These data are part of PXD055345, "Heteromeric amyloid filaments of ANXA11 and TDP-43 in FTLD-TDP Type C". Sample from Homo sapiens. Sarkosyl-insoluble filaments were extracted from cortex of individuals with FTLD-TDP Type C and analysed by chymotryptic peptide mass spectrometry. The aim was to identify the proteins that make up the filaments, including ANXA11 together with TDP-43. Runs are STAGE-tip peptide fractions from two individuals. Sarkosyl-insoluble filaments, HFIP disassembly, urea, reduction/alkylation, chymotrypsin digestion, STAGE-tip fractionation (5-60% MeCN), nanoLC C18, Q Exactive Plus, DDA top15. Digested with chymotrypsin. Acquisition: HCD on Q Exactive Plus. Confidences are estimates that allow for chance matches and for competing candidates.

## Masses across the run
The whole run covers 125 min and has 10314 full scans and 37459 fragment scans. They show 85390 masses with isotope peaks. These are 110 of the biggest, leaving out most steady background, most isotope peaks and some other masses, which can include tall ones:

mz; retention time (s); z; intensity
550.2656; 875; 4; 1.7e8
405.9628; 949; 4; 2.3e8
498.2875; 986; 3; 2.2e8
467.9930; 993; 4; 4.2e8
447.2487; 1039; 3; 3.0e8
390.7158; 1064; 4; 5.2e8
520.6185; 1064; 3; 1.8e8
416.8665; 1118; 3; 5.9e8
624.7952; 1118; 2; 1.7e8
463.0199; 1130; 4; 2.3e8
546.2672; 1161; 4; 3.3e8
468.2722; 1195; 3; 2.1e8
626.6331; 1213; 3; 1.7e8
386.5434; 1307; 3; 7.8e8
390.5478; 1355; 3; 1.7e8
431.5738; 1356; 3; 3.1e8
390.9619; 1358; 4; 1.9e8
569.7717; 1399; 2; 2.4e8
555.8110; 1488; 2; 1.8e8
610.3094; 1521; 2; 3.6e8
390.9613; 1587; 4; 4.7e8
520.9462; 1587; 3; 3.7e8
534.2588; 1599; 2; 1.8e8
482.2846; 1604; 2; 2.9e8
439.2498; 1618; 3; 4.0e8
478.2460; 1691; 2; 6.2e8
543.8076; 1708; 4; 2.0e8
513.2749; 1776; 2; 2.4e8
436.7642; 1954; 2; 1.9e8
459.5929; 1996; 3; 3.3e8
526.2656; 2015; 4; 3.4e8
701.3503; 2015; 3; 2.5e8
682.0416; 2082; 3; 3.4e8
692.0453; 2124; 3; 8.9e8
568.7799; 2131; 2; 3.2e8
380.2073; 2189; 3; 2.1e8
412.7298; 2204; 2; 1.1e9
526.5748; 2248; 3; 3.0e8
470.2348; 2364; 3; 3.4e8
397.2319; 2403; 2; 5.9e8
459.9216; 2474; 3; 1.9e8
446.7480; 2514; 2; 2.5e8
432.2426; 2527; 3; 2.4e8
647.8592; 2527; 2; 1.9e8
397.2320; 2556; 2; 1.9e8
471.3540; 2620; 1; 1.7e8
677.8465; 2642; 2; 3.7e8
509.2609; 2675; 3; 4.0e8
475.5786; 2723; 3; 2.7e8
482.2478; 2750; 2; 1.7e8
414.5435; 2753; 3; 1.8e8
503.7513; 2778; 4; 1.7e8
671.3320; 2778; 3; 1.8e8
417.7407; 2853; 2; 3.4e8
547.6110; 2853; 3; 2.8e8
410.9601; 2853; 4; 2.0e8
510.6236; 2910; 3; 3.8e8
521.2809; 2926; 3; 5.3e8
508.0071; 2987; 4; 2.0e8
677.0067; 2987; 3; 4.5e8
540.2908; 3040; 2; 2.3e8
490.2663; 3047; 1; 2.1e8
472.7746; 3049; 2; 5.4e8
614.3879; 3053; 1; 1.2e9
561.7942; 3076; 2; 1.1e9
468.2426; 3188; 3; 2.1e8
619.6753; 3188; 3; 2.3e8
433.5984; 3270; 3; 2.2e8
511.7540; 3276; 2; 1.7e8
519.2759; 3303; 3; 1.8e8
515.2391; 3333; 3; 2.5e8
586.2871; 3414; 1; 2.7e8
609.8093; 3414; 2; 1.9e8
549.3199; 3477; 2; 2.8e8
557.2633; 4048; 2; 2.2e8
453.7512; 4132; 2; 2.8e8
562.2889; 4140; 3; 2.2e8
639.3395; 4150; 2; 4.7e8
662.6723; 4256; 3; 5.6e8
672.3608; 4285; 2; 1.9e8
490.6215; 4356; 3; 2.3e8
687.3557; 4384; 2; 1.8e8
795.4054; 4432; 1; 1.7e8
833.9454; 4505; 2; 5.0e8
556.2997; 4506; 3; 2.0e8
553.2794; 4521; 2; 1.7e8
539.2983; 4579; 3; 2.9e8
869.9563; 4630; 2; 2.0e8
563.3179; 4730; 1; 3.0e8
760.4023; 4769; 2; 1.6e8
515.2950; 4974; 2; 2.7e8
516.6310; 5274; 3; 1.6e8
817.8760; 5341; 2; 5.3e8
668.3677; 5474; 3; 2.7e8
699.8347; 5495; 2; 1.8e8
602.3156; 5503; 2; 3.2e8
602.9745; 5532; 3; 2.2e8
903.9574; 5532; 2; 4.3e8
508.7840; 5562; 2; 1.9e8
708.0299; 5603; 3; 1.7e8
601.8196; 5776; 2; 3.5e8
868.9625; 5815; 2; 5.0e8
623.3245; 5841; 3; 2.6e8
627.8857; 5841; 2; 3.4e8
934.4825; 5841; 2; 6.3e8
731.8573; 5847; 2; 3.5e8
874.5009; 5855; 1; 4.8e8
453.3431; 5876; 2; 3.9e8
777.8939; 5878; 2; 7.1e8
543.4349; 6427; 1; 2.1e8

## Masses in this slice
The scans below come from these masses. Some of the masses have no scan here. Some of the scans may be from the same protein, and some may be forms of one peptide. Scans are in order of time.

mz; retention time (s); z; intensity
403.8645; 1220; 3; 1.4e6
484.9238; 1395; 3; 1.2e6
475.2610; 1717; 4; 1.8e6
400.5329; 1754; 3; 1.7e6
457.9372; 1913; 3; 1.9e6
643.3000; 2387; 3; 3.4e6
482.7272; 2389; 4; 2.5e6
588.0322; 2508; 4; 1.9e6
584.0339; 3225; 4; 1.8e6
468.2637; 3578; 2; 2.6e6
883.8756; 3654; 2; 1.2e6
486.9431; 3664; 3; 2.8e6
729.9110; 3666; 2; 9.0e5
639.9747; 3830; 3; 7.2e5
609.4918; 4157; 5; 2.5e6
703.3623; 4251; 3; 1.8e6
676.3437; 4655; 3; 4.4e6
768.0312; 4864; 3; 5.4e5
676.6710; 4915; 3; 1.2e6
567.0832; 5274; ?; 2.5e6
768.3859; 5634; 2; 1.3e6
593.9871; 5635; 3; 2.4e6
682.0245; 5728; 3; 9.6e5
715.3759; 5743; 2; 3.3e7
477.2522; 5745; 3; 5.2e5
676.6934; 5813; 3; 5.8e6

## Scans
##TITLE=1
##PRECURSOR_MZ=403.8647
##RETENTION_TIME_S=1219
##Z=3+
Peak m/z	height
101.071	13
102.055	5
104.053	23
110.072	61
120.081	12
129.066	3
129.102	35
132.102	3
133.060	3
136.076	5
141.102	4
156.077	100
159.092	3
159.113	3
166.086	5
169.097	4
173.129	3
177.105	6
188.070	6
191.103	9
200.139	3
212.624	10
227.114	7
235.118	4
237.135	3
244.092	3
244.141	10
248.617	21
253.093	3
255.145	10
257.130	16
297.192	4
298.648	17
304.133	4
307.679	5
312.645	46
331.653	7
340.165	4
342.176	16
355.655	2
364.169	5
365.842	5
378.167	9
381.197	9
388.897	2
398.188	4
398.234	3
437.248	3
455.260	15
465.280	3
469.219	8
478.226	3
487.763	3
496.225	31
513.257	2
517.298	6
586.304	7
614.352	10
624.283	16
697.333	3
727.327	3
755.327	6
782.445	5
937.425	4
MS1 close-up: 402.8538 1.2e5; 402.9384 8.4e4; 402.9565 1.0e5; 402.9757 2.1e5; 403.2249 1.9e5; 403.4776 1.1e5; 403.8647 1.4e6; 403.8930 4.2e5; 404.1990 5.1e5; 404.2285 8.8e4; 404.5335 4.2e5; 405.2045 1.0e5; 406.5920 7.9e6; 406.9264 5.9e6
Match: SRHDQMLSVH - 0.99
From: TNF receptor-associated factor 3 (TRAF3, Q13114)
Annotation:
* 156.077 = y(1)
* 110.072 = immonium H
* 312.645 = b(5) 2+
* 496.225 = b(4)
* 104.053 = immonium M
* 248.617 = b(4) 2+
* 342.176 = y(3)
* 624.283 = b(5)
* 455.260 = y(4)
* 101.071 = immonium Q
* 255.145 = y(2)
* 244.141 = b(2)
* 191.103 = b(3) 2+
* 378.167 = b(6) 2+
* 381.197 = b(3)
* 469.219 = b(8)-H2O 2+
* 227.114 = b(2)-NH3
* 586.304 = y(5)
* 755.327 = b(6)
* 364.169 = b(3)-NH3
* 304.133 = b(5)-NH3 2+
* 937.425 = b(8)-H2O
* 398.188 = prec-NH3 3+
* 244.092 = int(DQ)
* 437.248 = y(4)-H2O
* 478.226 = b(8) 2+
* 697.333 = y(6)-NH3
* 253.093 = int(HD)
* 237.135 = y(2)-H2O
* 727.327 = a(6)

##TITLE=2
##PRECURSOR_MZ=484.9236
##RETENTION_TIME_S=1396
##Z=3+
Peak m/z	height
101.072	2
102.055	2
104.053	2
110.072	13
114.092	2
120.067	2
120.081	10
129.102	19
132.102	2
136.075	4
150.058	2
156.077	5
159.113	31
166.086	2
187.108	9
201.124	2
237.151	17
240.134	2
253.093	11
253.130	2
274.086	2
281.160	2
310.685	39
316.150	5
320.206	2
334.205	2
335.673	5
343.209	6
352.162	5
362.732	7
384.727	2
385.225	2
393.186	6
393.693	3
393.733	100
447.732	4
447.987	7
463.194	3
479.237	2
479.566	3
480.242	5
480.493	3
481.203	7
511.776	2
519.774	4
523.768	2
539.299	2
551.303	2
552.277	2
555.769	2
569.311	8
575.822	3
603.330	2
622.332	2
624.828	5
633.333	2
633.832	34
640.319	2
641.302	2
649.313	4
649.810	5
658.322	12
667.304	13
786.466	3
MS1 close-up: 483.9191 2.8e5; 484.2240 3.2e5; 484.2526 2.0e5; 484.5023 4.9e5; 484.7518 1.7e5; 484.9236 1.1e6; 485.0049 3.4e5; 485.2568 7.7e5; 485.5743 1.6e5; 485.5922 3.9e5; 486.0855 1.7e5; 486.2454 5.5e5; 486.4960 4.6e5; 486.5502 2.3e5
Match: SVEVHDPRRASVT - 0.99
From: FERM domain-containing protein 4A (FRMD4A, Q9P2Q2)
Annotation:
* 393.733 = y(7) 2+
* 633.832 = y(11) 2+
* 159.113 = a(2)
* 110.072 = immonium H
* 667.304 = b(6)
* 253.093 = int(HD)
* 187.108 = b(2)
* 569.311 = y(10) 2+
* 481.203 = int(EVHD)
* 352.162 = int(VHD)
* 624.828 = y(11)-H2O 2+
* 316.150 = b(3)
* 519.774 = y(9) 2+
* 786.466 = y(7)
* 102.055 = y(1)-H2O
* 552.277 = b(5)
* 120.067 = y(1)
* 384.727 = y(7)-H2O 2+
* 201.124 = y(2)-H2O

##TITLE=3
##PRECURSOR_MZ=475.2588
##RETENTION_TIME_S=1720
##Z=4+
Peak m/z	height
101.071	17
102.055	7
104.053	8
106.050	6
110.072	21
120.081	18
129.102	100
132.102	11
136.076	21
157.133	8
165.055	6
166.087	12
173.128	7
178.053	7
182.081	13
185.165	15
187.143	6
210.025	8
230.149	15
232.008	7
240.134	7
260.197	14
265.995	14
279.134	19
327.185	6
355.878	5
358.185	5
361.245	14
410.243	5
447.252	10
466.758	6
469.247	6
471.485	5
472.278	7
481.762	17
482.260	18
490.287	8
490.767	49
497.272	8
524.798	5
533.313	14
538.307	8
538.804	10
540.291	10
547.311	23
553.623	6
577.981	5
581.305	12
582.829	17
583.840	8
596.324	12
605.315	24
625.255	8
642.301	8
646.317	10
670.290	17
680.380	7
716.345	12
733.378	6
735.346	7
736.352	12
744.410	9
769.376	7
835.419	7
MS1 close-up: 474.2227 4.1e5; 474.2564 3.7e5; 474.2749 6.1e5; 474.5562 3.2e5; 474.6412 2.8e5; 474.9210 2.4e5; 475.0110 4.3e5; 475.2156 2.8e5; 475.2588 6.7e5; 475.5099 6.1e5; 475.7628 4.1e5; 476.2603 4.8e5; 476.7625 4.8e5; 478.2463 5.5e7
Match: KQKSAHVNSLAQDETKL as its M+1 isotope - 0.99
From: Golgin subfamily A member 4 (GOLGA4, Q13439)
Annotation:
* 490.767 = b(9) 2+
* 605.315 = y(5)
* 547.311 = b(10) 2+
* 110.072 = immonium H
* 120.081 = b(2)-H2O 2+
* 482.260 = b(9)-NH3 2+
* 101.071 = immonium Q
* 481.762 = b(9)-H2O 2+
* 582.829 = b(11) 2+
* 260.197 = y(2)
* 361.245 = y(3)
* 716.345 = y(6)-NH3
* 132.102 = y(1)
* 538.804 = b(10)-H2O 2+ isotope
* 447.252 = b(8) 2+
* 538.307 = b(10)-H2O 2+
* 490.287 = y(4)
* 472.278 = y(4)-H2O
* 680.380 = b(6)
* 240.134 = b(2)-NH3
* 102.055 = immonium E
* 733.378 = y(6)
* 358.185 = y(6)-H2O 2+

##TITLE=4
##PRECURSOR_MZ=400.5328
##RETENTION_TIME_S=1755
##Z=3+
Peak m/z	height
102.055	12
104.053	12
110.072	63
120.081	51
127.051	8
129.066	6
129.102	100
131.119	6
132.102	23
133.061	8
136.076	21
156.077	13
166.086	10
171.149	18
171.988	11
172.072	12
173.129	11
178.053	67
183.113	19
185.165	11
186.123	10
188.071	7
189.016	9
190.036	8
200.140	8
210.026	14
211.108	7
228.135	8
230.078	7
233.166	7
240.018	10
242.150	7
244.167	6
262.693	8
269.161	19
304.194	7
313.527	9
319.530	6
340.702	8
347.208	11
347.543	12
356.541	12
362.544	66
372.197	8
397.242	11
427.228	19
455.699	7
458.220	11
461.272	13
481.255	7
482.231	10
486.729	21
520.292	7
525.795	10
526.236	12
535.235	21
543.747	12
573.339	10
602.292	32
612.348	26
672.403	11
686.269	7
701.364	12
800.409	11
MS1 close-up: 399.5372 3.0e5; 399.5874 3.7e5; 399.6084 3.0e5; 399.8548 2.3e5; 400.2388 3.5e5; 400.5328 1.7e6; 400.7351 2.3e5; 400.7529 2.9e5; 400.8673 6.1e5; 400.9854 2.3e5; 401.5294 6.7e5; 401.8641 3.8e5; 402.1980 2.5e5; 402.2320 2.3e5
Match: LNGDGMGKGTHL - 0.99
From: TNF receptor-associated factor 3 (TRAF3, Q13114)
Annotation:
* 110.072 = immonium H
* 612.348 = y(6)
* 132.102 = y(1)
* 535.235 = y(11)-NH3 2+
* 486.729 = y(10) 2+
* 269.161 = y(2)
* 427.228 = y(4)
* 104.053 = immonium M
* 543.747 = y(11) 2+
* 526.236 = b(11)-NH3 2+
* 458.220 = y(9) 2+
* 800.409 = y(8)
* 372.197 = y(7) 2+
* 228.135 = b(2)
* 200.140 = a(2)
* 211.108 = b(2)-NH3
* 230.078 = int(GDG)

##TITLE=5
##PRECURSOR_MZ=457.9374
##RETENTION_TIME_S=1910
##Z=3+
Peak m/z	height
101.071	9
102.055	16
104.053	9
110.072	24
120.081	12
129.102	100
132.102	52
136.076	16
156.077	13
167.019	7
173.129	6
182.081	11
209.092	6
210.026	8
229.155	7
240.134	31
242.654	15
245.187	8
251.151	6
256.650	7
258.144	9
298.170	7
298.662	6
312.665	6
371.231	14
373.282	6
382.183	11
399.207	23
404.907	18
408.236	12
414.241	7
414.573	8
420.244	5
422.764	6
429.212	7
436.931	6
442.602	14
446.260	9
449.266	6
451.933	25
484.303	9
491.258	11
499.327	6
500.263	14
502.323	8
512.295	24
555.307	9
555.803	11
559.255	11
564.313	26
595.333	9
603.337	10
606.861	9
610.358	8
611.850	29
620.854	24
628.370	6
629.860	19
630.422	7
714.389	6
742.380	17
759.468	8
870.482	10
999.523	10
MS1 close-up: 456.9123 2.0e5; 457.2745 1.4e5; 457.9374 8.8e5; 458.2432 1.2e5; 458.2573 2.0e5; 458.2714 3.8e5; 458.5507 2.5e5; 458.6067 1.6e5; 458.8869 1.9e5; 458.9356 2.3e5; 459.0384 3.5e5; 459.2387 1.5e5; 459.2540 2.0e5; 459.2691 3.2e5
Match: QRNLTEKEKLL - 0.98
From: Golgin subfamily A member 4 (GOLGA4, Q13439)
Annotation:
* 132.102 = y(1)
* 240.134 = int(EK-H2O)
* 611.850 = b(10)-H2O 2+
* 564.313 = b(9) 2+
* 451.933 = prec-H2O 3+
* 620.854 = b(10) 2+
* 512.295 = b(4)
* 399.207 = b(3)
* 742.380 = b(6)
* 102.055 = immonium E
* 371.231 = y(6)-H2O 2+
* 500.263 = b(8) 2+
* 555.803 = b(9)-NH3 2+
* 491.258 = b(8)-H2O 2+
* 382.183 = b(3)-NH3
* 870.482 = b(7)
* 999.523 = b(8)
* 484.303 = a(4)
* 101.071 = a(1)
* 595.333 = b(5)-H2O
* 258.144 = int(EK)
* 555.307 = b(9)-H2O 2+
* 245.187 = y(2)
* 502.323 = y(4)
* 759.468 = y(6)
* 630.422 = y(5)
* 256.650 = b(4) 2+
* 298.170 = b(5)-H2O 2+
* 298.662 = b(5)-NH3 2+
* 373.282 = y(3)
* 714.389 = a(6)
* 499.327 = int(KEKL)

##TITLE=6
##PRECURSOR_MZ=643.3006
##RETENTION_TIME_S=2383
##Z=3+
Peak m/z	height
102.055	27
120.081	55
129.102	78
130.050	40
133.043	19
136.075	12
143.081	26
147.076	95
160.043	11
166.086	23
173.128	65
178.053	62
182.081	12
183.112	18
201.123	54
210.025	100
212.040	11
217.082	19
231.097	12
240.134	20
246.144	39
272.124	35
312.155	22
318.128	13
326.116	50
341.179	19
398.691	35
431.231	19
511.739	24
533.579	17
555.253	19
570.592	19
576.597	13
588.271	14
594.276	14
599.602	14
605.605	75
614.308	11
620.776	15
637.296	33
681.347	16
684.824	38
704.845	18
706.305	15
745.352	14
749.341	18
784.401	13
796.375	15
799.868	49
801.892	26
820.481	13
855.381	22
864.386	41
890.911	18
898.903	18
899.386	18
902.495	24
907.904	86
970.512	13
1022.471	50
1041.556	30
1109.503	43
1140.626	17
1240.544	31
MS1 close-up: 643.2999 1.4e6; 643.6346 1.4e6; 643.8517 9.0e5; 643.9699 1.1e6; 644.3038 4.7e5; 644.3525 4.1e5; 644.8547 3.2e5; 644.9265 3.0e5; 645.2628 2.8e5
Match: LSETEKMSPEDRAKC[+57.0215]F - 0.99
From: Ubiquitin carboxyl-terminal hydrolase isozyme L1 (UCHL1, P09936)
Annotation:
* 907.904 = y(15) 2+
* 605.605 = y(15) 3+
* 173.128 = a(2)
* 120.081 = immonium F
* 201.123 = b(2)
* 326.116 = y(2)
* 1022.471 = y(8)
* 799.868 = y(13) 2+
* 1109.503 = y(9)
* 864.386 = y(14) 2+
* 684.824 = y(11) 2+
* 398.691 = y(6) 2+
* 637.296 = prec-H2O 3+
* 1240.544 = y(10)
* 102.055 = immonium E
* 801.892 = b(14) 2+
* 511.739 = y(8) 2+
* 166.086 = y(1)
* 855.381 = y(14)-H2O 2+
* 312.155 = b(3)-H2O
* 555.253 = y(9) 2+
* 341.179 = y(5) 2+
* 133.043 = immonium C(cam)
* 217.082 = int(SE)
* 898.903 = y(15)-H2O 2+
* 749.341 = y(12) 2+
* 899.386 = y(15)-NH3 2+
* 183.112 = b(2)-H2O
* 533.579 = y(13) 3+
* 681.347 = y(5)
* 620.776 = y(10) 2+
* 796.375 = y(6)
* 576.597 = y(14) 3+
* 318.128 = int(SET)
* 231.097 = int(ET)

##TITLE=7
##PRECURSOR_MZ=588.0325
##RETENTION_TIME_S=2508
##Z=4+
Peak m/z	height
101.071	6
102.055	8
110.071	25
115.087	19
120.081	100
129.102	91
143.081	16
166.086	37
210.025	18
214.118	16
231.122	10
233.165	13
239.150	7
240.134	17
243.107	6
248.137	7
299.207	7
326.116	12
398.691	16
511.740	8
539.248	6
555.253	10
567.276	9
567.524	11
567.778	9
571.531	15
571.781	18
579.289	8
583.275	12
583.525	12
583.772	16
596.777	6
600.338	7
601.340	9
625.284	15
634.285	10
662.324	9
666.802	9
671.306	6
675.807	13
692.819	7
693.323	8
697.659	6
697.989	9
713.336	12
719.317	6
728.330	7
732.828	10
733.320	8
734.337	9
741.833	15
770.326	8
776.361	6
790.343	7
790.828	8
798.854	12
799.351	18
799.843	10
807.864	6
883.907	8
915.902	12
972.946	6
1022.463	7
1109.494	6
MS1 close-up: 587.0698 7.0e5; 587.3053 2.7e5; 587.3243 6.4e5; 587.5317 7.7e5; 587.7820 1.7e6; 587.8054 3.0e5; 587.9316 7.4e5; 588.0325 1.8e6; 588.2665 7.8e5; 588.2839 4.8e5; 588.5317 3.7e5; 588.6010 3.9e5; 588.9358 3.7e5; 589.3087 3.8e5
Match: KQFLSETEKM[+15.9949]SPEDRAKC[+57.0215]F as its M+2 isotope - 0.99
From: Ubiquitin carboxyl-terminal hydrolase isozyme L1 (UCHL1, P09936)
Annotation:
* 120.081 = b(2)-H2O 2+
* 166.086 = y(1)
* 571.781 = prec-CH4SO 4+ isotope
* 799.351 = y(13)-NH3 2+
* 240.134 = b(2)-NH3
* 398.691 = y(6) 2+
* 583.772 = prec-NH3 4+ 2nd isotope
* 571.531 = prec-CH4SO 4+
* 915.902 = y(15) 2+
* 583.525 = prec-NH3 4+ isotope
* 798.854 = y(13)-H2O 2+
* 326.116 = y(2)
* 583.275 = prec-NH3 4+
* 555.253 = y(9) 2+
* 697.989 = y(17) 3+ isotope
* 883.907 = y(15)-CH4SO 2+
* 102.055 = immonium E
* 511.740 = y(8) 2+
* 693.323 = y(11) 2+ isotope
* 1022.463 = y(8)
* 239.150 = b(2)-H2O
* 692.819 = y(11) 2+
* 776.361 = b(13) 2+
* 101.071 = immonium Q
* 1109.494 = y(9)
* 697.659 = y(17) 3+
* 807.864 = y(13) 2+

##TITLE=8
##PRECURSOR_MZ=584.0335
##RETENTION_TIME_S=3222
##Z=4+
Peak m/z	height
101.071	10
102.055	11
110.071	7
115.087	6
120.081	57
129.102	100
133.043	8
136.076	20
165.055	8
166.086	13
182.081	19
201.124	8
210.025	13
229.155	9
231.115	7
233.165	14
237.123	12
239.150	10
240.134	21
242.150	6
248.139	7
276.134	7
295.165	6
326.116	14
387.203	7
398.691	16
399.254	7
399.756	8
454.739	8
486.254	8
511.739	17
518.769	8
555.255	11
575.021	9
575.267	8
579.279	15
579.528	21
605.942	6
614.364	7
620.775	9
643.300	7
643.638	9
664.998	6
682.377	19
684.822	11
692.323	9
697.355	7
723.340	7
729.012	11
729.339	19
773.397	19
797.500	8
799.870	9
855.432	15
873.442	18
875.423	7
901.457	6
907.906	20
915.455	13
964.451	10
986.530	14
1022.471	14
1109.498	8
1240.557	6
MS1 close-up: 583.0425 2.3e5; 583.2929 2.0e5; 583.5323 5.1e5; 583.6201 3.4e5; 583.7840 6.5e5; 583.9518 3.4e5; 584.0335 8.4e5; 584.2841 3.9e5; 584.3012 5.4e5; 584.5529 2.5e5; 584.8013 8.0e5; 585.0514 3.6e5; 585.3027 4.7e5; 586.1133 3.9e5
Match: KQFLSETEKMSPEDRAKC[+57.0215]F as its M+2 isotope - 0.99
From: Ubiquitin carboxyl-terminal hydrolase isozyme L1 (UCHL1, P09936)
Annotation:
* 120.081 = b(2)-H2O 2+
* 579.528 = prec-NH3 4+ isotope
* 240.134 = b(2)-NH3
* 907.906 = y(15) 2+
* 511.739 = y(8) 2+
* 398.691 = y(6) 2+
* 579.279 = prec-NH3 4+
* 326.116 = y(2)
* 1022.471 = y(8)
* 166.086 = y(1)
* 102.055 = immonium E
* 555.255 = y(9) 2+
* 684.822 = y(11) 2+
* 101.071 = immonium Q
* 964.451 = y(16) 2+
* 239.150 = b(2)-H2O
* 620.775 = y(10) 2+
* 643.638 = y(16) 3+ isotope
* 799.870 = y(13) 2+
* 692.323 = y(17) 3+
* 1109.498 = y(9)
* 133.043 = immonium C(cam)
* 387.203 = b(3)-NH3
* 643.300 = y(16) 3+

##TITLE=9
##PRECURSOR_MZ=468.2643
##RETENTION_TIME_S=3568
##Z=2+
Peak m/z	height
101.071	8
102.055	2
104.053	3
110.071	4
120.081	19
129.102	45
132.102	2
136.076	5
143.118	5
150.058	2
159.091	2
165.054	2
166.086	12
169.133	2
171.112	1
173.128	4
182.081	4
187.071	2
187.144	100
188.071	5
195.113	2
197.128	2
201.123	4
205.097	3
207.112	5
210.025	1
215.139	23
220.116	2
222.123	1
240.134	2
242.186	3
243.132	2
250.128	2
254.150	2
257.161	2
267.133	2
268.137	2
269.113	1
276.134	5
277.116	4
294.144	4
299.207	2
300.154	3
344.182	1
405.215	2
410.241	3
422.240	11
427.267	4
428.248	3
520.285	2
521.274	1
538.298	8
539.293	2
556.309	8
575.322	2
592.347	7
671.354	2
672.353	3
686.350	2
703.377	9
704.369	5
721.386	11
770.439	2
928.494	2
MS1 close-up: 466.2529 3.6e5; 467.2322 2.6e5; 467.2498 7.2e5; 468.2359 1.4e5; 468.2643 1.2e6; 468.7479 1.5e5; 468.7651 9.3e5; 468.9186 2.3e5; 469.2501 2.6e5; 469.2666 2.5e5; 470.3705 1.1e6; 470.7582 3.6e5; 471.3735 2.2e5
Match: TLEGIKQF - 0.99
From: Eukaryotic initiation factor 4A-II (EIF4A2, Q14240) (or a close relative)
Annotation:
* 187.144 = a(2)
* 215.139 = b(2)
* 120.081 = immonium F
* 166.086 = y(1)
* 721.386 = y(6)
* 422.240 = y(3)
* 703.377 = y(6)-H2O
* 101.071 = immonium Q
* 592.347 = y(5)
* 276.134 = y(2)-H2O
* 143.118 = int(GI-CO)
* 294.144 = y(2)
* 277.116 = y(2)-NH3
* 427.267 = int(GIKQ)
* 242.186 = int(IK)
* 300.154 = int(LEG)
* 428.248 = int(EGIK)
* 102.055 = immonium E
* 187.071 = int(EG)
* 243.132 = int(LE)
* 299.207 = int(GIK)
* 770.439 = b(7)
* 575.322 = y(5)-NH3
* 405.215 = y(3)-NH3
* 197.128 = b(2)-H2O
* 257.161 = int(KQ)
* 171.112 = int(GI)
* 344.182 = b(3)

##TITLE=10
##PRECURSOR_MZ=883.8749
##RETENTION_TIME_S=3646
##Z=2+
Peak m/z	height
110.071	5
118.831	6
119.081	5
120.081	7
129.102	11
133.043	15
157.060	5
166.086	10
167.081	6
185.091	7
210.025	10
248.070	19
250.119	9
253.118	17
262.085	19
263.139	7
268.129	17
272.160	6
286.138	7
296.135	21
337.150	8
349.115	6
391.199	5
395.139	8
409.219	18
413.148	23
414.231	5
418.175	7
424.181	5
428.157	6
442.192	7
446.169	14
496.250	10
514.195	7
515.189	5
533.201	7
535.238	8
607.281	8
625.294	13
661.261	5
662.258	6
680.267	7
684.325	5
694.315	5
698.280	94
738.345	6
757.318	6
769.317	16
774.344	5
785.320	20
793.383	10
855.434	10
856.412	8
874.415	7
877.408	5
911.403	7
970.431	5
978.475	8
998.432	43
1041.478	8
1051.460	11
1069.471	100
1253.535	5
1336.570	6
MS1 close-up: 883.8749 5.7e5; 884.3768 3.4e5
Match: SAHLSEC[+57.0215]VNAPSTC[+57.0215]SF - 0.99
From: TNF receptor-associated factor 3 (TRAF3, Q13114)
Annotation:
* 1069.471 = b(10)
* 698.280 = y(6)
* 998.432 = b(9)
* 413.148 = y(3)
* 296.135 = b(3)
* 785.320 = b(7)
* 248.070 = int(C[+57.0215]S)
* 262.085 = int(TC[+57.0215])
* 409.219 = b(4)
* 268.129 = int(PST-H2O)
* 253.118 = y(2)
* 769.317 = y(7)
* 133.043 = immonium C(cam)
* 446.169 = int(PSTC[+57.0215])
* 625.294 = b(6)
* 1051.460 = b(10)-H2O
* 166.086 = y(1)
* 496.250 = b(5)
* 607.281 = b(6)-H2O
* 535.238 = b(10) 2+
* 395.139 = y(3)-H2O
* 1041.478 = a(10)
* 514.195 = y(4)
* 185.091 = int(PS)
* 533.201 = int(PSTC[+57.0215]S)
* 286.138 = int(PST)
* 680.267 = y(6)-H2O
* 120.081 = immonium F
* 349.115 = int(STC[+57.0215])
* 167.081 = int(PS-H2O)
* 110.071 = immonium H

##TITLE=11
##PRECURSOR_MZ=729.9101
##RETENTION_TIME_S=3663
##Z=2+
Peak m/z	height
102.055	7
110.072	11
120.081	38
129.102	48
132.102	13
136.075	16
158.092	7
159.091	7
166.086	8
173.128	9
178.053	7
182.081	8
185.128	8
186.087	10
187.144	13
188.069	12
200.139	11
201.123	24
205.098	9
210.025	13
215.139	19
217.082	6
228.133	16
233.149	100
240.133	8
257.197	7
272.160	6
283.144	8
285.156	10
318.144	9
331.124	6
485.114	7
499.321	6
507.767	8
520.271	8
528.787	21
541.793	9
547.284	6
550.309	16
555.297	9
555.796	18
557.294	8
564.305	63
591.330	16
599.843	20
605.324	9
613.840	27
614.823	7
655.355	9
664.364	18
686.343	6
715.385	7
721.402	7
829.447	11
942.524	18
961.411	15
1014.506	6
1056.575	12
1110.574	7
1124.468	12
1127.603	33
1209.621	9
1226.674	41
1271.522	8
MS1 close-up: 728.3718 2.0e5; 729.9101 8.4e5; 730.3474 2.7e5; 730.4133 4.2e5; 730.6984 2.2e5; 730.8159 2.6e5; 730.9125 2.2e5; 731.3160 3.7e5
Match: KKELSENINAVTL - 0.99
From: Golgin subfamily A member 4 (GOLGA4, Q13439)
Annotation:
* 233.149 = y(2)
* 564.305 = b(10) 2+
* 1226.674 = b(11)
* 1127.603 = b(10)
* 613.840 = b(11) 2+
* 201.123 = int(LS)
* 528.787 = b(9) 2+
* 215.139 = y(2)-H2O
* 555.796 = b(10)-NH3 2+
* 942.524 = b(8)
* 664.364 = b(12) 2+
* 228.133 = int(NI)
* 132.102 = y(1)
* 1056.575 = b(9)
* 200.139 = int(NI-CO)
* 829.447 = b(7)
* 186.087 = int(NA)
* 285.156 = int(NAV)
* 173.128 = int(LS-CO)
* 555.297 = b(10)-H2O 2+
* 655.355 = b(12)-H2O 2+
* 605.324 = b(11)-NH3 2+
* 520.271 = b(9)-NH3 2+
* 721.402 = prec-NH3 2+
* 1110.574 = b(10)-NH3
* 257.197 = b(2)
* 158.092 = int(NA-CO)
* 102.055 = immonium E
* 499.321 = b(4)
* 217.082 = int(SE)
* 331.124 = int(SEN)
* 272.160 = int(AVT)

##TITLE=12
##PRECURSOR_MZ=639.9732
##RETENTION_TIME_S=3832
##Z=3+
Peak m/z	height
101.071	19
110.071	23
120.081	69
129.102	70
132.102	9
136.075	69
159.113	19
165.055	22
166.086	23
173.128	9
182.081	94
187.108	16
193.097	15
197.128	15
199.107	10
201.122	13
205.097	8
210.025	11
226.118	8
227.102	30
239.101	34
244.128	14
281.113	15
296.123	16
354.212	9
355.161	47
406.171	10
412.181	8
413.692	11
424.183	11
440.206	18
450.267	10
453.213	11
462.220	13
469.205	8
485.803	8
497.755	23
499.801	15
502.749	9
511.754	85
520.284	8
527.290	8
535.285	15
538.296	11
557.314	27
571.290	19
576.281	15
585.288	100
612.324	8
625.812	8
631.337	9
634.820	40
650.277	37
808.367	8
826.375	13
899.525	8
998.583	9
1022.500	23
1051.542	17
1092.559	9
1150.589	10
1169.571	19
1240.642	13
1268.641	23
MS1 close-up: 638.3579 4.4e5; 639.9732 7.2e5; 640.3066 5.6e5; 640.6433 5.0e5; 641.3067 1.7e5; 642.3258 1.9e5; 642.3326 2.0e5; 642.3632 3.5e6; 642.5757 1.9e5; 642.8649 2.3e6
Match: HTDRSAGTPVFVPEQGGY - 0.99
From: TNF receptor-associated factor 3 (TRAF3, Q13114)
Annotation:
* 585.288 = b(11) 2+
* 182.081 = y(1)
* 511.754 = b(10) 2+
* 136.075 = immonium Y
* 120.081 = immonium F
* 355.161 = int(PEQ)
* 634.820 = b(12) 2+
* 650.277 = y(6)
* 239.101 = y(2)
* 227.102 = int(PE)
* 1268.641 = b(12)
* 1022.500 = b(10)
* 110.071 = immonium H
* 1169.571 = b(11)
* 101.071 = immonium Q
* 296.123 = y(3)
* 197.128 = int(PV)
* 576.281 = b(11)-H2O 2+
* 1240.642 = a(12)
* 462.220 = b(9) 2+
* 826.375 = b(8)
* 453.213 = b(9)-H2O 2+
* 424.183 = y(4)
* 413.692 = b(8) 2+
* 199.107 = int(TP)
* 406.171 = y(4)-H2O
* 502.749 = b(10)-H2O 2+
* 808.367 = b(8)-H2O
* 412.181 = int(PEQG)
* 469.205 = int(PEQGG)
* 625.812 = b(12)-H2O 2+

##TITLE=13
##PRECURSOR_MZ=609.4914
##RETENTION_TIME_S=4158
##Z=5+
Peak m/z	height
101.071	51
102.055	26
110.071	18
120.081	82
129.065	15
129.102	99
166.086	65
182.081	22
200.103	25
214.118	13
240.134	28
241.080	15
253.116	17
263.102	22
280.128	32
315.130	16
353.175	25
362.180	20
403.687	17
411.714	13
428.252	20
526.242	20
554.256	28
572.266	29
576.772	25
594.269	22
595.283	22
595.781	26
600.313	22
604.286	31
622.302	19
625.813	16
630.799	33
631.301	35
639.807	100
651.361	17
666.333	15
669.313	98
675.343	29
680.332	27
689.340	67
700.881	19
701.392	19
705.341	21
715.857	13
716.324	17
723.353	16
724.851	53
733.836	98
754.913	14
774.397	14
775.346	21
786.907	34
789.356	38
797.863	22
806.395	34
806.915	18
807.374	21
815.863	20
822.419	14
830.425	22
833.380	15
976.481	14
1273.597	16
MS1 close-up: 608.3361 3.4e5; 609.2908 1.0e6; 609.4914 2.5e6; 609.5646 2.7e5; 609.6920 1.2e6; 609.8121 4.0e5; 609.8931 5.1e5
Match: EKNEAIQAAHDAVAQEGQC[+57.0215]RVDDKVNF as its M+1 isotope - 0.90
From: Ubiquitin carboxyl-terminal hydrolase isozyme L1 (UCHL1, P09936)
Annotation:
* 639.807 = b(12) 2+
* 669.313 = y(11) 2+
* 733.836 = y(12) 2+
* 120.081 = immonium F
* 689.340 = b(13) 2+
* 166.086 = y(1)
* 724.851 = b(14) 2+
* 101.071 = immonium Q
* 789.356 = y(13)-NH3 2+
* 631.301 = b(12)-NH3 2+
* 630.799 = b(12)-H2O 2+
* 280.128 = y(2)
* 604.286 = b(11) 2+
* 572.266 = b(5)
* 240.134 = b(2)-H2O
* 554.256 = b(5)-H2O
* 680.332 = b(13)-H2O 2+
* 595.781 = b(11)-NH3 2+
* 102.055 = a(1)
* 576.772 = y(9) 2+
* 200.103 = int(QA)
* 797.863 = y(13) 2+
* 263.102 = y(2)-NH3
* 595.283 = b(11)-H2O 2+
* 110.071 = immonium H
* 315.130 = int(NEA)
* 833.380 = y(14) 2+
* 715.857 = b(14)-H2O 2+
* 214.118 = int(VN)

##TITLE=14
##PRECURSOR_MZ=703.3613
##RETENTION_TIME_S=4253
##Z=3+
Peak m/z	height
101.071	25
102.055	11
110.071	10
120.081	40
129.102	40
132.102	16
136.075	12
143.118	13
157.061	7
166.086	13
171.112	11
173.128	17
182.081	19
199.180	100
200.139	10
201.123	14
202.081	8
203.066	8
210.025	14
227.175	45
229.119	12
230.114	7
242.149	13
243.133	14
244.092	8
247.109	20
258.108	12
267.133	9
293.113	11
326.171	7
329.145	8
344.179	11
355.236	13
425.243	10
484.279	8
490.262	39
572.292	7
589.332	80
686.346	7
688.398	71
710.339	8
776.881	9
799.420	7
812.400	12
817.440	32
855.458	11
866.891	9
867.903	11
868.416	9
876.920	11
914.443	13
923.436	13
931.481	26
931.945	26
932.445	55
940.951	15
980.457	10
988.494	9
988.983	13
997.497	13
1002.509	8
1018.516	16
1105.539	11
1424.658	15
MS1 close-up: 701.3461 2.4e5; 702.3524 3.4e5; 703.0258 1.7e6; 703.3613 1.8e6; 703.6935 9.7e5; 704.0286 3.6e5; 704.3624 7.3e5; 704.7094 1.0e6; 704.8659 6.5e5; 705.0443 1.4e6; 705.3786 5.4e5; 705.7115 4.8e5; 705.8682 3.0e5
Match: ILQEAKGDFSSNEVVRSDL as its M+1 isotope - 0.99
From: FERM domain-containing protein 4A (FRMD4A, Q9P2Q2)
Annotation:
* 199.180 = a(2)
* 589.332 = y(5)
* 688.398 = y(6)
* 932.445 = y(17)-NH3 2+
* 227.175 = b(2)
* 120.081 = immonium F
* 490.262 = y(4)
* 817.440 = y(7)
* 931.945 = y(17)-H2O 2+
* 931.481 = y(8)
* 101.071 = immonium Q
* 132.102 = y(1)
* 1018.516 = y(9)
* 940.951 = y(17) 2+
* 1424.658 = y(13)
* 997.497 = y(18) 2+
* 988.983 = y(18)-NH3 2+
* 242.149 = int(LQ)
* 355.236 = b(3)
* 258.108 = int(QE)
* 812.400 = y(15) 2+
* 229.119 = y(2)-H2O
* 855.458 = b(8)
* 1105.539 = y(10)
* 102.055 = immonium E
* 876.920 = y(16) 2+
* 200.139 = int(AK)
* 776.881 = y(14) 2+
* 868.416 = y(16)-NH3 2+
* 988.494 = b(18) 2+
* 244.092 = int(NE)
* 484.279 = b(4)
* 203.066 = int(SD)
* 710.339 = b(13) 2+
* 202.081 = int(SN)
* 329.145 = int(QEA)
* 230.114 = int(QE-CO)
* 799.420 = y(7)-H2O

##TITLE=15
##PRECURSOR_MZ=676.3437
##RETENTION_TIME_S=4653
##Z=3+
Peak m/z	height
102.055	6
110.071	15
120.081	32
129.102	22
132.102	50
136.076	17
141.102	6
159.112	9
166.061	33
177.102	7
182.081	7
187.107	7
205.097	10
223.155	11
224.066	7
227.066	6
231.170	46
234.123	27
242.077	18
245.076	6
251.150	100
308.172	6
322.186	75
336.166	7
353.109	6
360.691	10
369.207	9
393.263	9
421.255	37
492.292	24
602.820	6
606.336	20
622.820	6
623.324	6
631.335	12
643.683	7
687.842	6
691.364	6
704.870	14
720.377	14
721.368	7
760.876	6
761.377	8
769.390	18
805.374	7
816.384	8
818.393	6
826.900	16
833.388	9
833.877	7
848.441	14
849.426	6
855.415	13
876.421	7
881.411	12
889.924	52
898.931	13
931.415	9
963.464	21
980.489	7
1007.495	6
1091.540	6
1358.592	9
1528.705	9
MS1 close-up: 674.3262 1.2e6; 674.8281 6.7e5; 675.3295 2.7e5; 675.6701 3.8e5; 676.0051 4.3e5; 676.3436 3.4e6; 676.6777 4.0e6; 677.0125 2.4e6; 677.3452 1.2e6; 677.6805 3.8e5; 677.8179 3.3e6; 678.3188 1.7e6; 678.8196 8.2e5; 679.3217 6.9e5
Match: IHAVANNQDKLGFEDGSVL - 0.99
From: Ubiquitin carboxyl-terminal hydrolase isozyme L1 (UCHL1, P09936)
Annotation:
* 251.150 = b(2)
* 322.186 = b(3)
* 889.924 = b(17)-H2O 2+
* 132.102 = y(1)
* 231.170 = y(2)
* 421.255 = b(4)
* 120.081 = immonium F
* 492.292 = b(5)
* 963.464 = b(9)
* 606.336 = b(6)
* 769.390 = b(14) 2+
* 826.900 = b(15) 2+
* 110.071 = immonium H
* 848.441 = b(8)
* 704.870 = b(13) 2+
* 720.377 = b(7)
* 898.931 = b(17) 2+
* 855.415 = b(16) 2+
* 631.335 = b(12) 2+
* 223.155 = a(2)
* 205.097 = int(GF)
* 360.691 = b(7) 2+
* 393.263 = a(4)
* 159.112 = int(SV-CO)
* 761.377 = b(14)-NH3 2+ isotope
* 805.374 = y(8)-H2O
* 177.102 = int(GF-CO)
* 187.107 = int(SV)
* 818.393 = b(15)-NH3 2+
* 623.324 = b(12)-NH3 2+ isotope
* 102.055 = immonium E
* 308.172 = int(HAV)
* 602.820 = b(11) 2+
* 760.876 = b(14)-NH3 2+
* 245.076 = int(ED)
* 227.066 = int(ED-H2O)
* 622.820 = b(12)-NH3 2+

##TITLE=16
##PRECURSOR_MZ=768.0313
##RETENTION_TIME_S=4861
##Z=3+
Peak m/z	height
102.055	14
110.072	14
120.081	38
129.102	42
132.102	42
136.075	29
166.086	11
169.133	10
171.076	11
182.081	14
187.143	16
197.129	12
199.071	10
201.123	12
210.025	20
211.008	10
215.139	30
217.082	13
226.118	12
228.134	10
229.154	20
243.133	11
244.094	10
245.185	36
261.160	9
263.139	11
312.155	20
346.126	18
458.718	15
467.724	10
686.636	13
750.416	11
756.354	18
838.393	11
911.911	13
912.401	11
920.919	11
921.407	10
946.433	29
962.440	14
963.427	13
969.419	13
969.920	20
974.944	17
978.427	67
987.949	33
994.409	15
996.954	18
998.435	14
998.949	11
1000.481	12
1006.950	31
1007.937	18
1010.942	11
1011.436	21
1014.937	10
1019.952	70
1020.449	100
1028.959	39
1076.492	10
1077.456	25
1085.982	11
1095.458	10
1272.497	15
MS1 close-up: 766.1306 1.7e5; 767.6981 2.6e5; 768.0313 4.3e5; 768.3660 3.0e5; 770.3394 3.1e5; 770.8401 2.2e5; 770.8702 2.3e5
Match: ELDGRM[+15.9949]PFPVNHGASSEDTLL as its M+1 isotope - 0.90
From: Ubiquitin carboxyl-terminal hydrolase isozyme L1 (UCHL1, P09936)
Annotation:
* 1020.449 = b(19)-NH3 2+
* 1019.952 = b(19)-H2O 2+
* 978.427 = b(18) 2+
* 132.102 = y(1)
* 1028.959 = b(19) 2+
* 120.081 = immonium F
* 245.185 = y(2)
* 215.139 = a(2)
* 969.920 = b(18)-NH3 2+
* 346.126 = int(EDT)
* 110.072 = immonium H
* 102.055 = a(1)
* 962.440 = b(8)
* 969.419 = b(18)-H2O 2+
* 911.911 = b(17)-H2O 2+
* 217.082 = int(SE)
* 197.129 = int(PV)
* 912.401 = b(17)-NH3 2+
* 920.919 = b(17) 2+
* 243.133 = b(2)
* 199.071 = int(SE-H2O)
* 169.133 = int(PV-CO)
* 1076.492 = b(20)-H2O 2+

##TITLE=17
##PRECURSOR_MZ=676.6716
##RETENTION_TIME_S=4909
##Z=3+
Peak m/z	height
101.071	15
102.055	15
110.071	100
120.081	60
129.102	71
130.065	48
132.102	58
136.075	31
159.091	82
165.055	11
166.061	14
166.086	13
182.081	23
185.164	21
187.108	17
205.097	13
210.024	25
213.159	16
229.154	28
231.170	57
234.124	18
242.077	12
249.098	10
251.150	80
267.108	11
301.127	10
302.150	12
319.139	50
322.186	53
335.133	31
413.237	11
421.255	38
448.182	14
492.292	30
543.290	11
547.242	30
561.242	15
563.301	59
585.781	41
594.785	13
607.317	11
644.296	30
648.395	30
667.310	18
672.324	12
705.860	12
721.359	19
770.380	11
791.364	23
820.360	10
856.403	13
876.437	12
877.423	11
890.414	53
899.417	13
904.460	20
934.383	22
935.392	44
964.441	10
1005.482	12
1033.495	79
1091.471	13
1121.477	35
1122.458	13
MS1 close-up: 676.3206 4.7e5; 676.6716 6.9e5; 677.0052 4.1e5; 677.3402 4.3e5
Compared with scan 15, this peptide measures about 0.98 Da heavier. Recurring here: scan 15's b(2), b(3), b(4), b(5), y(1) and y(2). Moved by the same mass, divided by the ion's charge: that scan's b(6) to 607.317, b(7) to 721.359, b(9) to 964.441, b(17) 2+ to 899.417.
Match: IHAVAN[+0.9840]NQDKLGFEDGSVL - 0.80; else IHAVANN[+0.9840]QDKLGFEDGSVL - 0.20
Same sequence; the site is what is uncertain.
From: Ubiquitin carboxyl-terminal hydrolase isozyme L1 (UCHL1, P09936)
Annotation, taking the likeliest candidate:
* 110.071 = immonium H
* 251.150 = b(2)
* 120.081 = immonium F
* 132.102 = y(1)
* 231.170 = y(2)
* 322.186 = b(3)
* 890.414 = b(17)-H2O 2+
* 421.255 = b(4)
* 492.292 = b(5)
* 721.359 = b(7)
* 213.159 = y(2)-H2O
* 101.071 = immonium Q
* 102.055 = immonium E
* 899.417 = b(17) 2+
* 607.317 = b(6)
* 964.441 = b(9)

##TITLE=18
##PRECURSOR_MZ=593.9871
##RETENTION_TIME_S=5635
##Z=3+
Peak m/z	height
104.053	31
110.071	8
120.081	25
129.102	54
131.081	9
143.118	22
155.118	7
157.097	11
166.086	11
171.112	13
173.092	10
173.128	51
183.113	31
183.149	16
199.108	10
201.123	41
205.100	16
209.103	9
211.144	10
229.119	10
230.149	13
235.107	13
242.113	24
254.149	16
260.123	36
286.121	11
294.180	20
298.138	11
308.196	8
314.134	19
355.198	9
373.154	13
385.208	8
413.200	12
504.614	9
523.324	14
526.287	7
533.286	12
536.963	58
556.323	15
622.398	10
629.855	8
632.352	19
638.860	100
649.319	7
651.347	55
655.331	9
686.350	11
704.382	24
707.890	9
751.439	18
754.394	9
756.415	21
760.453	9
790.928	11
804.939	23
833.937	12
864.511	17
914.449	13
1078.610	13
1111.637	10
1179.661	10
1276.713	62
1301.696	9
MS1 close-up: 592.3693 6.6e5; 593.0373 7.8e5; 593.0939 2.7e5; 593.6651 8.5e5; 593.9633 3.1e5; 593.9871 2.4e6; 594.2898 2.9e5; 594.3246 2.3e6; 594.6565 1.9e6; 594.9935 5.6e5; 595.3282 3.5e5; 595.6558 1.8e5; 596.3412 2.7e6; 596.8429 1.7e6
Match: LSATMPTDVLEVTKKF - 0.99
From: Eukaryotic initiation factor 4A-II (EIF4A2, Q14240)
Annotation:
* 638.860 = y(11) 2+
* 1276.713 = y(11)
* 173.128 = a(2)
* 201.123 = b(2)
* 260.123 = int(SAT)
* 104.053 = immonium M
* 183.113 = b(2)-H2O
* 120.081 = immonium F
* 242.113 = int(SAT-H2O)
* 704.382 = y(12) 2+
* 294.180 = y(2)
* 314.134 = int(PTD)
* 751.439 = y(6)
* 864.511 = y(7)
* 254.149 = b(3)-H2O
* 523.324 = y(4)
* 230.149 = int(TK)
* 171.112 = int(PT-CO)
* 1078.610 = y(9)
* 833.937 = y(15) 2+
* 413.200 = int(PTDV)
* 166.086 = y(1)
* 229.119 = int(EV)
* 1179.661 = y(10)
* 622.398 = y(5)
* 173.092 = int(AT)
* 199.108 = int(PT)
* 355.198 = b(4)-H2O
* 655.331 = int(PTDVLE)
* 629.855 = y(11)-H2O 2+
* 526.287 = int(PTDVL)

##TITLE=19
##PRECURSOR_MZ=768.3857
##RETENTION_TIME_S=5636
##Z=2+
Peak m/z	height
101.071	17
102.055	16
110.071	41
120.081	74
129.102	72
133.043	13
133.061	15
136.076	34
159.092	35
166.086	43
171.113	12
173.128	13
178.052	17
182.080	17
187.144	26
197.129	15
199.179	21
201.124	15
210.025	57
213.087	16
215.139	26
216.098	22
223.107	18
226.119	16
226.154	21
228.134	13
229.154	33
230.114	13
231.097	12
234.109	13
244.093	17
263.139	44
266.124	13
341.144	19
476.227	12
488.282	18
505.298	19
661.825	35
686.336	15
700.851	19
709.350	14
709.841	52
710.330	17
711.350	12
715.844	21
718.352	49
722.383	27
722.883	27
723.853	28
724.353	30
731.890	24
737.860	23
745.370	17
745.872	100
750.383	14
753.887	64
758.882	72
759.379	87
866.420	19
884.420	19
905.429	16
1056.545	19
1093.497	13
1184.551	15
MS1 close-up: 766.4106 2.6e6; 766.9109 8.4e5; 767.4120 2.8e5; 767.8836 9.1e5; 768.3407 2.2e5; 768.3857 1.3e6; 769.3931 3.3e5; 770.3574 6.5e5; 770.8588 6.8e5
Match: unknown

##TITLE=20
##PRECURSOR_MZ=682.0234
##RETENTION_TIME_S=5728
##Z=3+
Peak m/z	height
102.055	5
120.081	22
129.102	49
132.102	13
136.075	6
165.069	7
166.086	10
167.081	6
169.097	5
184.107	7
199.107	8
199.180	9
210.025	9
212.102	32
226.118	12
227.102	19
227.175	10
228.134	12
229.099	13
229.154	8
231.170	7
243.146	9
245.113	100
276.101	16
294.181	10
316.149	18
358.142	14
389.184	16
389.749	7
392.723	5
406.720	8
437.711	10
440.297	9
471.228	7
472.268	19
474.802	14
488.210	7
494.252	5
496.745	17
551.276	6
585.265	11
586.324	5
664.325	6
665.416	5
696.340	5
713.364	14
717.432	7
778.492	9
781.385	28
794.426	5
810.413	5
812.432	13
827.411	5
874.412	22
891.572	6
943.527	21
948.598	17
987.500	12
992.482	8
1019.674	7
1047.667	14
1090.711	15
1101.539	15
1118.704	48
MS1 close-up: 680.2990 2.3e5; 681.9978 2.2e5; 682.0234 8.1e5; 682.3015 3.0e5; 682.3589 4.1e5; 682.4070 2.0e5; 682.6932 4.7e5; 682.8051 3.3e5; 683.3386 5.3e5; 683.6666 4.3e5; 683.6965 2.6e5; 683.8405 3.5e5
Match: M[+15.9949]QLKPMEINPEMLNKVL - 0.99
From: Ubiquitin carboxyl-terminal hydrolase isozyme L1 (UCHL1, P09936)
Annotation:
* 212.102 = b(2)-CH4SO
* 874.412 = b(7)
* 943.527 = y(8)
* 472.268 = y(8) 2+
* 276.101 = b(2)
* 389.184 = b(3)
* 1101.539 = b(9)
* 713.364 = int(PEMLNK)
* 358.142 = int(PME)
* 132.102 = y(1)
* 987.500 = b(8)
* 585.265 = int(PMEIN)
* 437.711 = b(7) 2+
* 717.432 = y(6)
* 471.228 = int(PMEI)
* 231.170 = y(2)
* 664.325 = b(11) 2+
* 551.276 = b(9) 2+
* 102.055 = immonium E
* 810.413 = b(7)-CH4SO
* 494.252 = b(8) 2+

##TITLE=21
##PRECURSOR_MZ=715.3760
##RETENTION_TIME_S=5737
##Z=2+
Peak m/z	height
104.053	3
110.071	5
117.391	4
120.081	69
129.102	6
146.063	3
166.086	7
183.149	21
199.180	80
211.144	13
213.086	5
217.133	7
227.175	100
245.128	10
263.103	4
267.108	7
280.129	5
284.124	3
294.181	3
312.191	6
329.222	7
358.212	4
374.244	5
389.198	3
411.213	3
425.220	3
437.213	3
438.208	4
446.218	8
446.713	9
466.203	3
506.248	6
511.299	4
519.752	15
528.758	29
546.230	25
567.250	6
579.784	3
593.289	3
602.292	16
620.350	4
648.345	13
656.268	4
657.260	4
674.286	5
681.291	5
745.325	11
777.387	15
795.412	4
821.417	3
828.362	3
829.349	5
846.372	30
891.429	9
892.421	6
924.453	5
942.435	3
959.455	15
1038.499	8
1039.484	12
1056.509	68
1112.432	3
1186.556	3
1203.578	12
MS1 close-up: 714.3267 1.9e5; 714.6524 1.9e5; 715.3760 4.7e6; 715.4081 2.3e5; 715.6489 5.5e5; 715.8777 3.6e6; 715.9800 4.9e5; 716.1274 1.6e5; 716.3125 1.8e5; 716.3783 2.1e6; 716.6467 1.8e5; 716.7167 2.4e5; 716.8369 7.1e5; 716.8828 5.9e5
Match: LLFPLTAQHENF - 0.99
From: Ubiquitin carboxyl-terminal hydrolase isozyme L1 (UCHL1, P09936)
Annotation:
* 227.175 = b(2)
* 199.180 = a(2)
* 120.081 = immonium F
* 1056.509 = y(9)
* 846.372 = y(7)
* 528.758 = y(9) 2+
* 546.230 = y(4)
* 183.149 = int(PL-CO)
* 602.292 = y(10) 2+
* 519.752 = y(9)-H2O 2+
* 959.455 = y(8)
* 211.144 = int(PL)
* 648.345 = int(PLTAQH)
* 1039.484 = y(9)-NH3
* 1203.578 = y(10)
* 745.325 = y(6)
* 245.128 = int(FP)
* 1038.499 = y(9)-H2O
* 217.133 = int(FP-CO)
* 166.086 = y(1)
* 267.108 = int(HE)
* 312.191 = int(PLT)
* 829.349 = y(7)-NH3
* 674.286 = y(5)
* 374.244 = b(3)
* 110.071 = immonium H
* 280.129 = y(2)
* 657.260 = y(5)-NH3
* 511.299 = b(9) 2+
* 263.103 = y(2)-NH3
* 438.208 = int(TAQH)
* 358.212 = int(LFP)
* 828.362 = y(7)-H2O
* 294.181 = int(PLT-H2O)
* 942.435 = y(8)-NH3
* 1186.556 = y(10)-NH3
* 466.203 = int(AQHE)
* 593.289 = y(10)-H2O 2+

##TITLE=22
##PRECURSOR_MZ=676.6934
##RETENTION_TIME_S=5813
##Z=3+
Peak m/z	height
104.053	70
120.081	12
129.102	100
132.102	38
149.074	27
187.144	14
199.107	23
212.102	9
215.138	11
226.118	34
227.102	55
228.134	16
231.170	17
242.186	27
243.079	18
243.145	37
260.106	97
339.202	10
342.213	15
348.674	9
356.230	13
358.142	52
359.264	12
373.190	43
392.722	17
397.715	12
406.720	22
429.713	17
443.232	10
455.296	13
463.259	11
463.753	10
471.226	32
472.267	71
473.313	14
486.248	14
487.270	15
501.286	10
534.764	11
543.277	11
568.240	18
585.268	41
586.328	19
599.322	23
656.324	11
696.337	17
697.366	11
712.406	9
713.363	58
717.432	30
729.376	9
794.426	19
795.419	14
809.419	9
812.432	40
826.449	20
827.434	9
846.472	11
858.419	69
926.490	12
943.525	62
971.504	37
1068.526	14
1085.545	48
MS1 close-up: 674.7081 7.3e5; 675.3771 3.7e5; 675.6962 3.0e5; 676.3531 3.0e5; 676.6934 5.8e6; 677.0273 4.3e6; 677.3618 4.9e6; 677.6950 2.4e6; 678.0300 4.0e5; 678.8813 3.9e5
Compared with scan 20, this peptide measures about 15.99 Da lighter. Recurring here: that scan's y(1), y(2), y(6), y(8) and y(8) 2+. Shifted by that mass, divided by the ion's charge: that scan's b(2) to 260.106, b(3) to 373.190, b(7) to 858.419, b(7) 2+ to 429.713, b(8) to 971.504.
Match: MQLKPMEINPEMLNKVL - 0.99
From: Ubiquitin carboxyl-terminal hydrolase isozyme L1 (UCHL1, P09936)
Annotation:
* 260.106 = b(2)
* 472.267 = y(8) 2+
* 104.053 = immonium M
* 858.419 = b(7)
* 943.525 = y(8)
* 713.363 = int(PEMLNK)
* 227.102 = int(PE)
* 358.142 = int(PME)
* 1085.545 = b(9)
* 373.190 = b(3)
* 585.268 = int(PMEIN)
* 132.102 = y(1)
* 971.504 = b(8)
* 243.145 = int(NK)
* 471.226 = int(PMEI)
* 717.432 = y(6)
* 242.186 = int(LK)
* 199.107 = int(PE-CO)
* 243.079 = b(2)-NH3
* 231.170 = y(2)
* 429.713 = b(7) 2+
* 228.134 = int(IN)
* 342.213 = int(NKV)
* 487.270 = int(MLNK)
* 1068.526 = b(9)-NH3
* 455.296 = y(4)-H2O
* 356.230 = int(LNK)
* 359.264 = y(3)
* 463.259 = y(8)-H2O 2+
* 846.472 = y(7)
* 656.324 = b(11) 2+
* 534.764 = b(9)-NH3 2+
* 543.277 = b(9) 2+
* 501.286 = b(4)
* 463.753 = y(8)-NH3 2+
* 729.376 = b(6)
* 212.102 = int(NP)

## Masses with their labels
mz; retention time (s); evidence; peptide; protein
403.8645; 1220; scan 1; SRHDQMLSVH; TRAF3
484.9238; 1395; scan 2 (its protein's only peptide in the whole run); SVEVHDPRRASVT; FRMD4A (rests on one peptide)
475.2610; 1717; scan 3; KQKSAHVNSLAQDETKL as its M+1 isotope; GOLGA4
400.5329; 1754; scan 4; LNGDGMGKGTHL; TRAF3
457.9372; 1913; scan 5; QRNLTEKEKLL; GOLGA4
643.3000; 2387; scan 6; LSETEKMSPEDRAKC[+57.0215]F; UCHL1
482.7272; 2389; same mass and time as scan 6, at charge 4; LSETEKMSPEDRAKC[+57.0215]F; UCHL1
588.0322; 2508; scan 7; KQFLSETEKM[+15.9949]SPEDRAKC[+57.0215]F as its M+2 isotope; UCHL1
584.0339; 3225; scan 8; KQFLSETEKMSPEDRAKC[+57.0215]F as its M+2 isotope; UCHL1
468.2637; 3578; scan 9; TLEGIKQF; EIF4A2 (or a close relative)
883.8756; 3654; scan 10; SAHLSEC[+57.0215]VNAPSTC[+57.0215]SF; TRAF3
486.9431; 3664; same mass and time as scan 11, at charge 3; KKELSENINAVTL; GOLGA4
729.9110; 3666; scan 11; KKELSENINAVTL; GOLGA4
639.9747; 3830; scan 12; HTDRSAGTPVFVPEQGGY; TRAF3
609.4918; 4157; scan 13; EKNEAIQAAHDAVAQEGQC[+57.0215]RVDDKVNF as its M+1 isotope; UCHL1
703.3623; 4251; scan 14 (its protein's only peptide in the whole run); ILQEAKGDFSSNEVVRSDL as its M+1 isotope; FRMD4A (rests on one peptide)
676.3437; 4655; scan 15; IHAVANNQDKLGFEDGSVL; UCHL1
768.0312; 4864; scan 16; ELDGRM[+15.9949]PFPVNHGASSEDTLL as its M+1 isotope; UCHL1
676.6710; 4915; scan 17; IHAVAN[+0.9840]NQDKLGFEDGSVL (site uncertain); UCHL1
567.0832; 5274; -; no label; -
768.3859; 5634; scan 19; no label; -
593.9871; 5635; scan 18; LSATMPTDVLEVTKKF; EIF4A2
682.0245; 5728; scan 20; M[+15.9949]QLKPMEINPEMLNKVL; UCHL1
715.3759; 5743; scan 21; LLFPLTAQHENF; UCHL1
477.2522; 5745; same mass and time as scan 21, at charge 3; LLFPLTAQHENF; UCHL1
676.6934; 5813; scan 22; MQLKPMEINPEMLNKVL; UCHL1

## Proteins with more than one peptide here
- Scans 1, 4, 10 and 12: 4 peptides of TNF receptor-associated factor 3 (TRAF3, Q13114). These scans cover residues 22-39, 219-234, 386-395 and 460-471 of its 568 residues.
- Scans 2 and 14: 2 peptides of FERM domain-containing protein 4A (FRMD4A, Q9P2Q2). These scans cover residues 145-163 and 271-283 of its 1039 residues.
- Scans 3, 5 and 11: 3 peptides of Golgin subfamily A member 4 (GOLGA4, Q13439). These scans cover residues 1116-1132, 1345-1357 and 1742-1752 of its 2230 residues.
- Scans 6, 7, 8, 13, 15, 16, 17, 20, 21 and 22: 7 peptides of Ubiquitin carboxyl-terminal hydrolase isozyme L1 (UCHL1, P09936). These scans cover residues 1-17, 51-62, 96-160 and 174-194 of its 223 residues.
- Scans 9 and 18: 2 peptides of Eukaryotic initiation factor 4A-II (EIF4A2, Q14240). These scans cover residues 213-228 and 243-250 of its 407 residues. 1 of the peptides could also come from a close relative.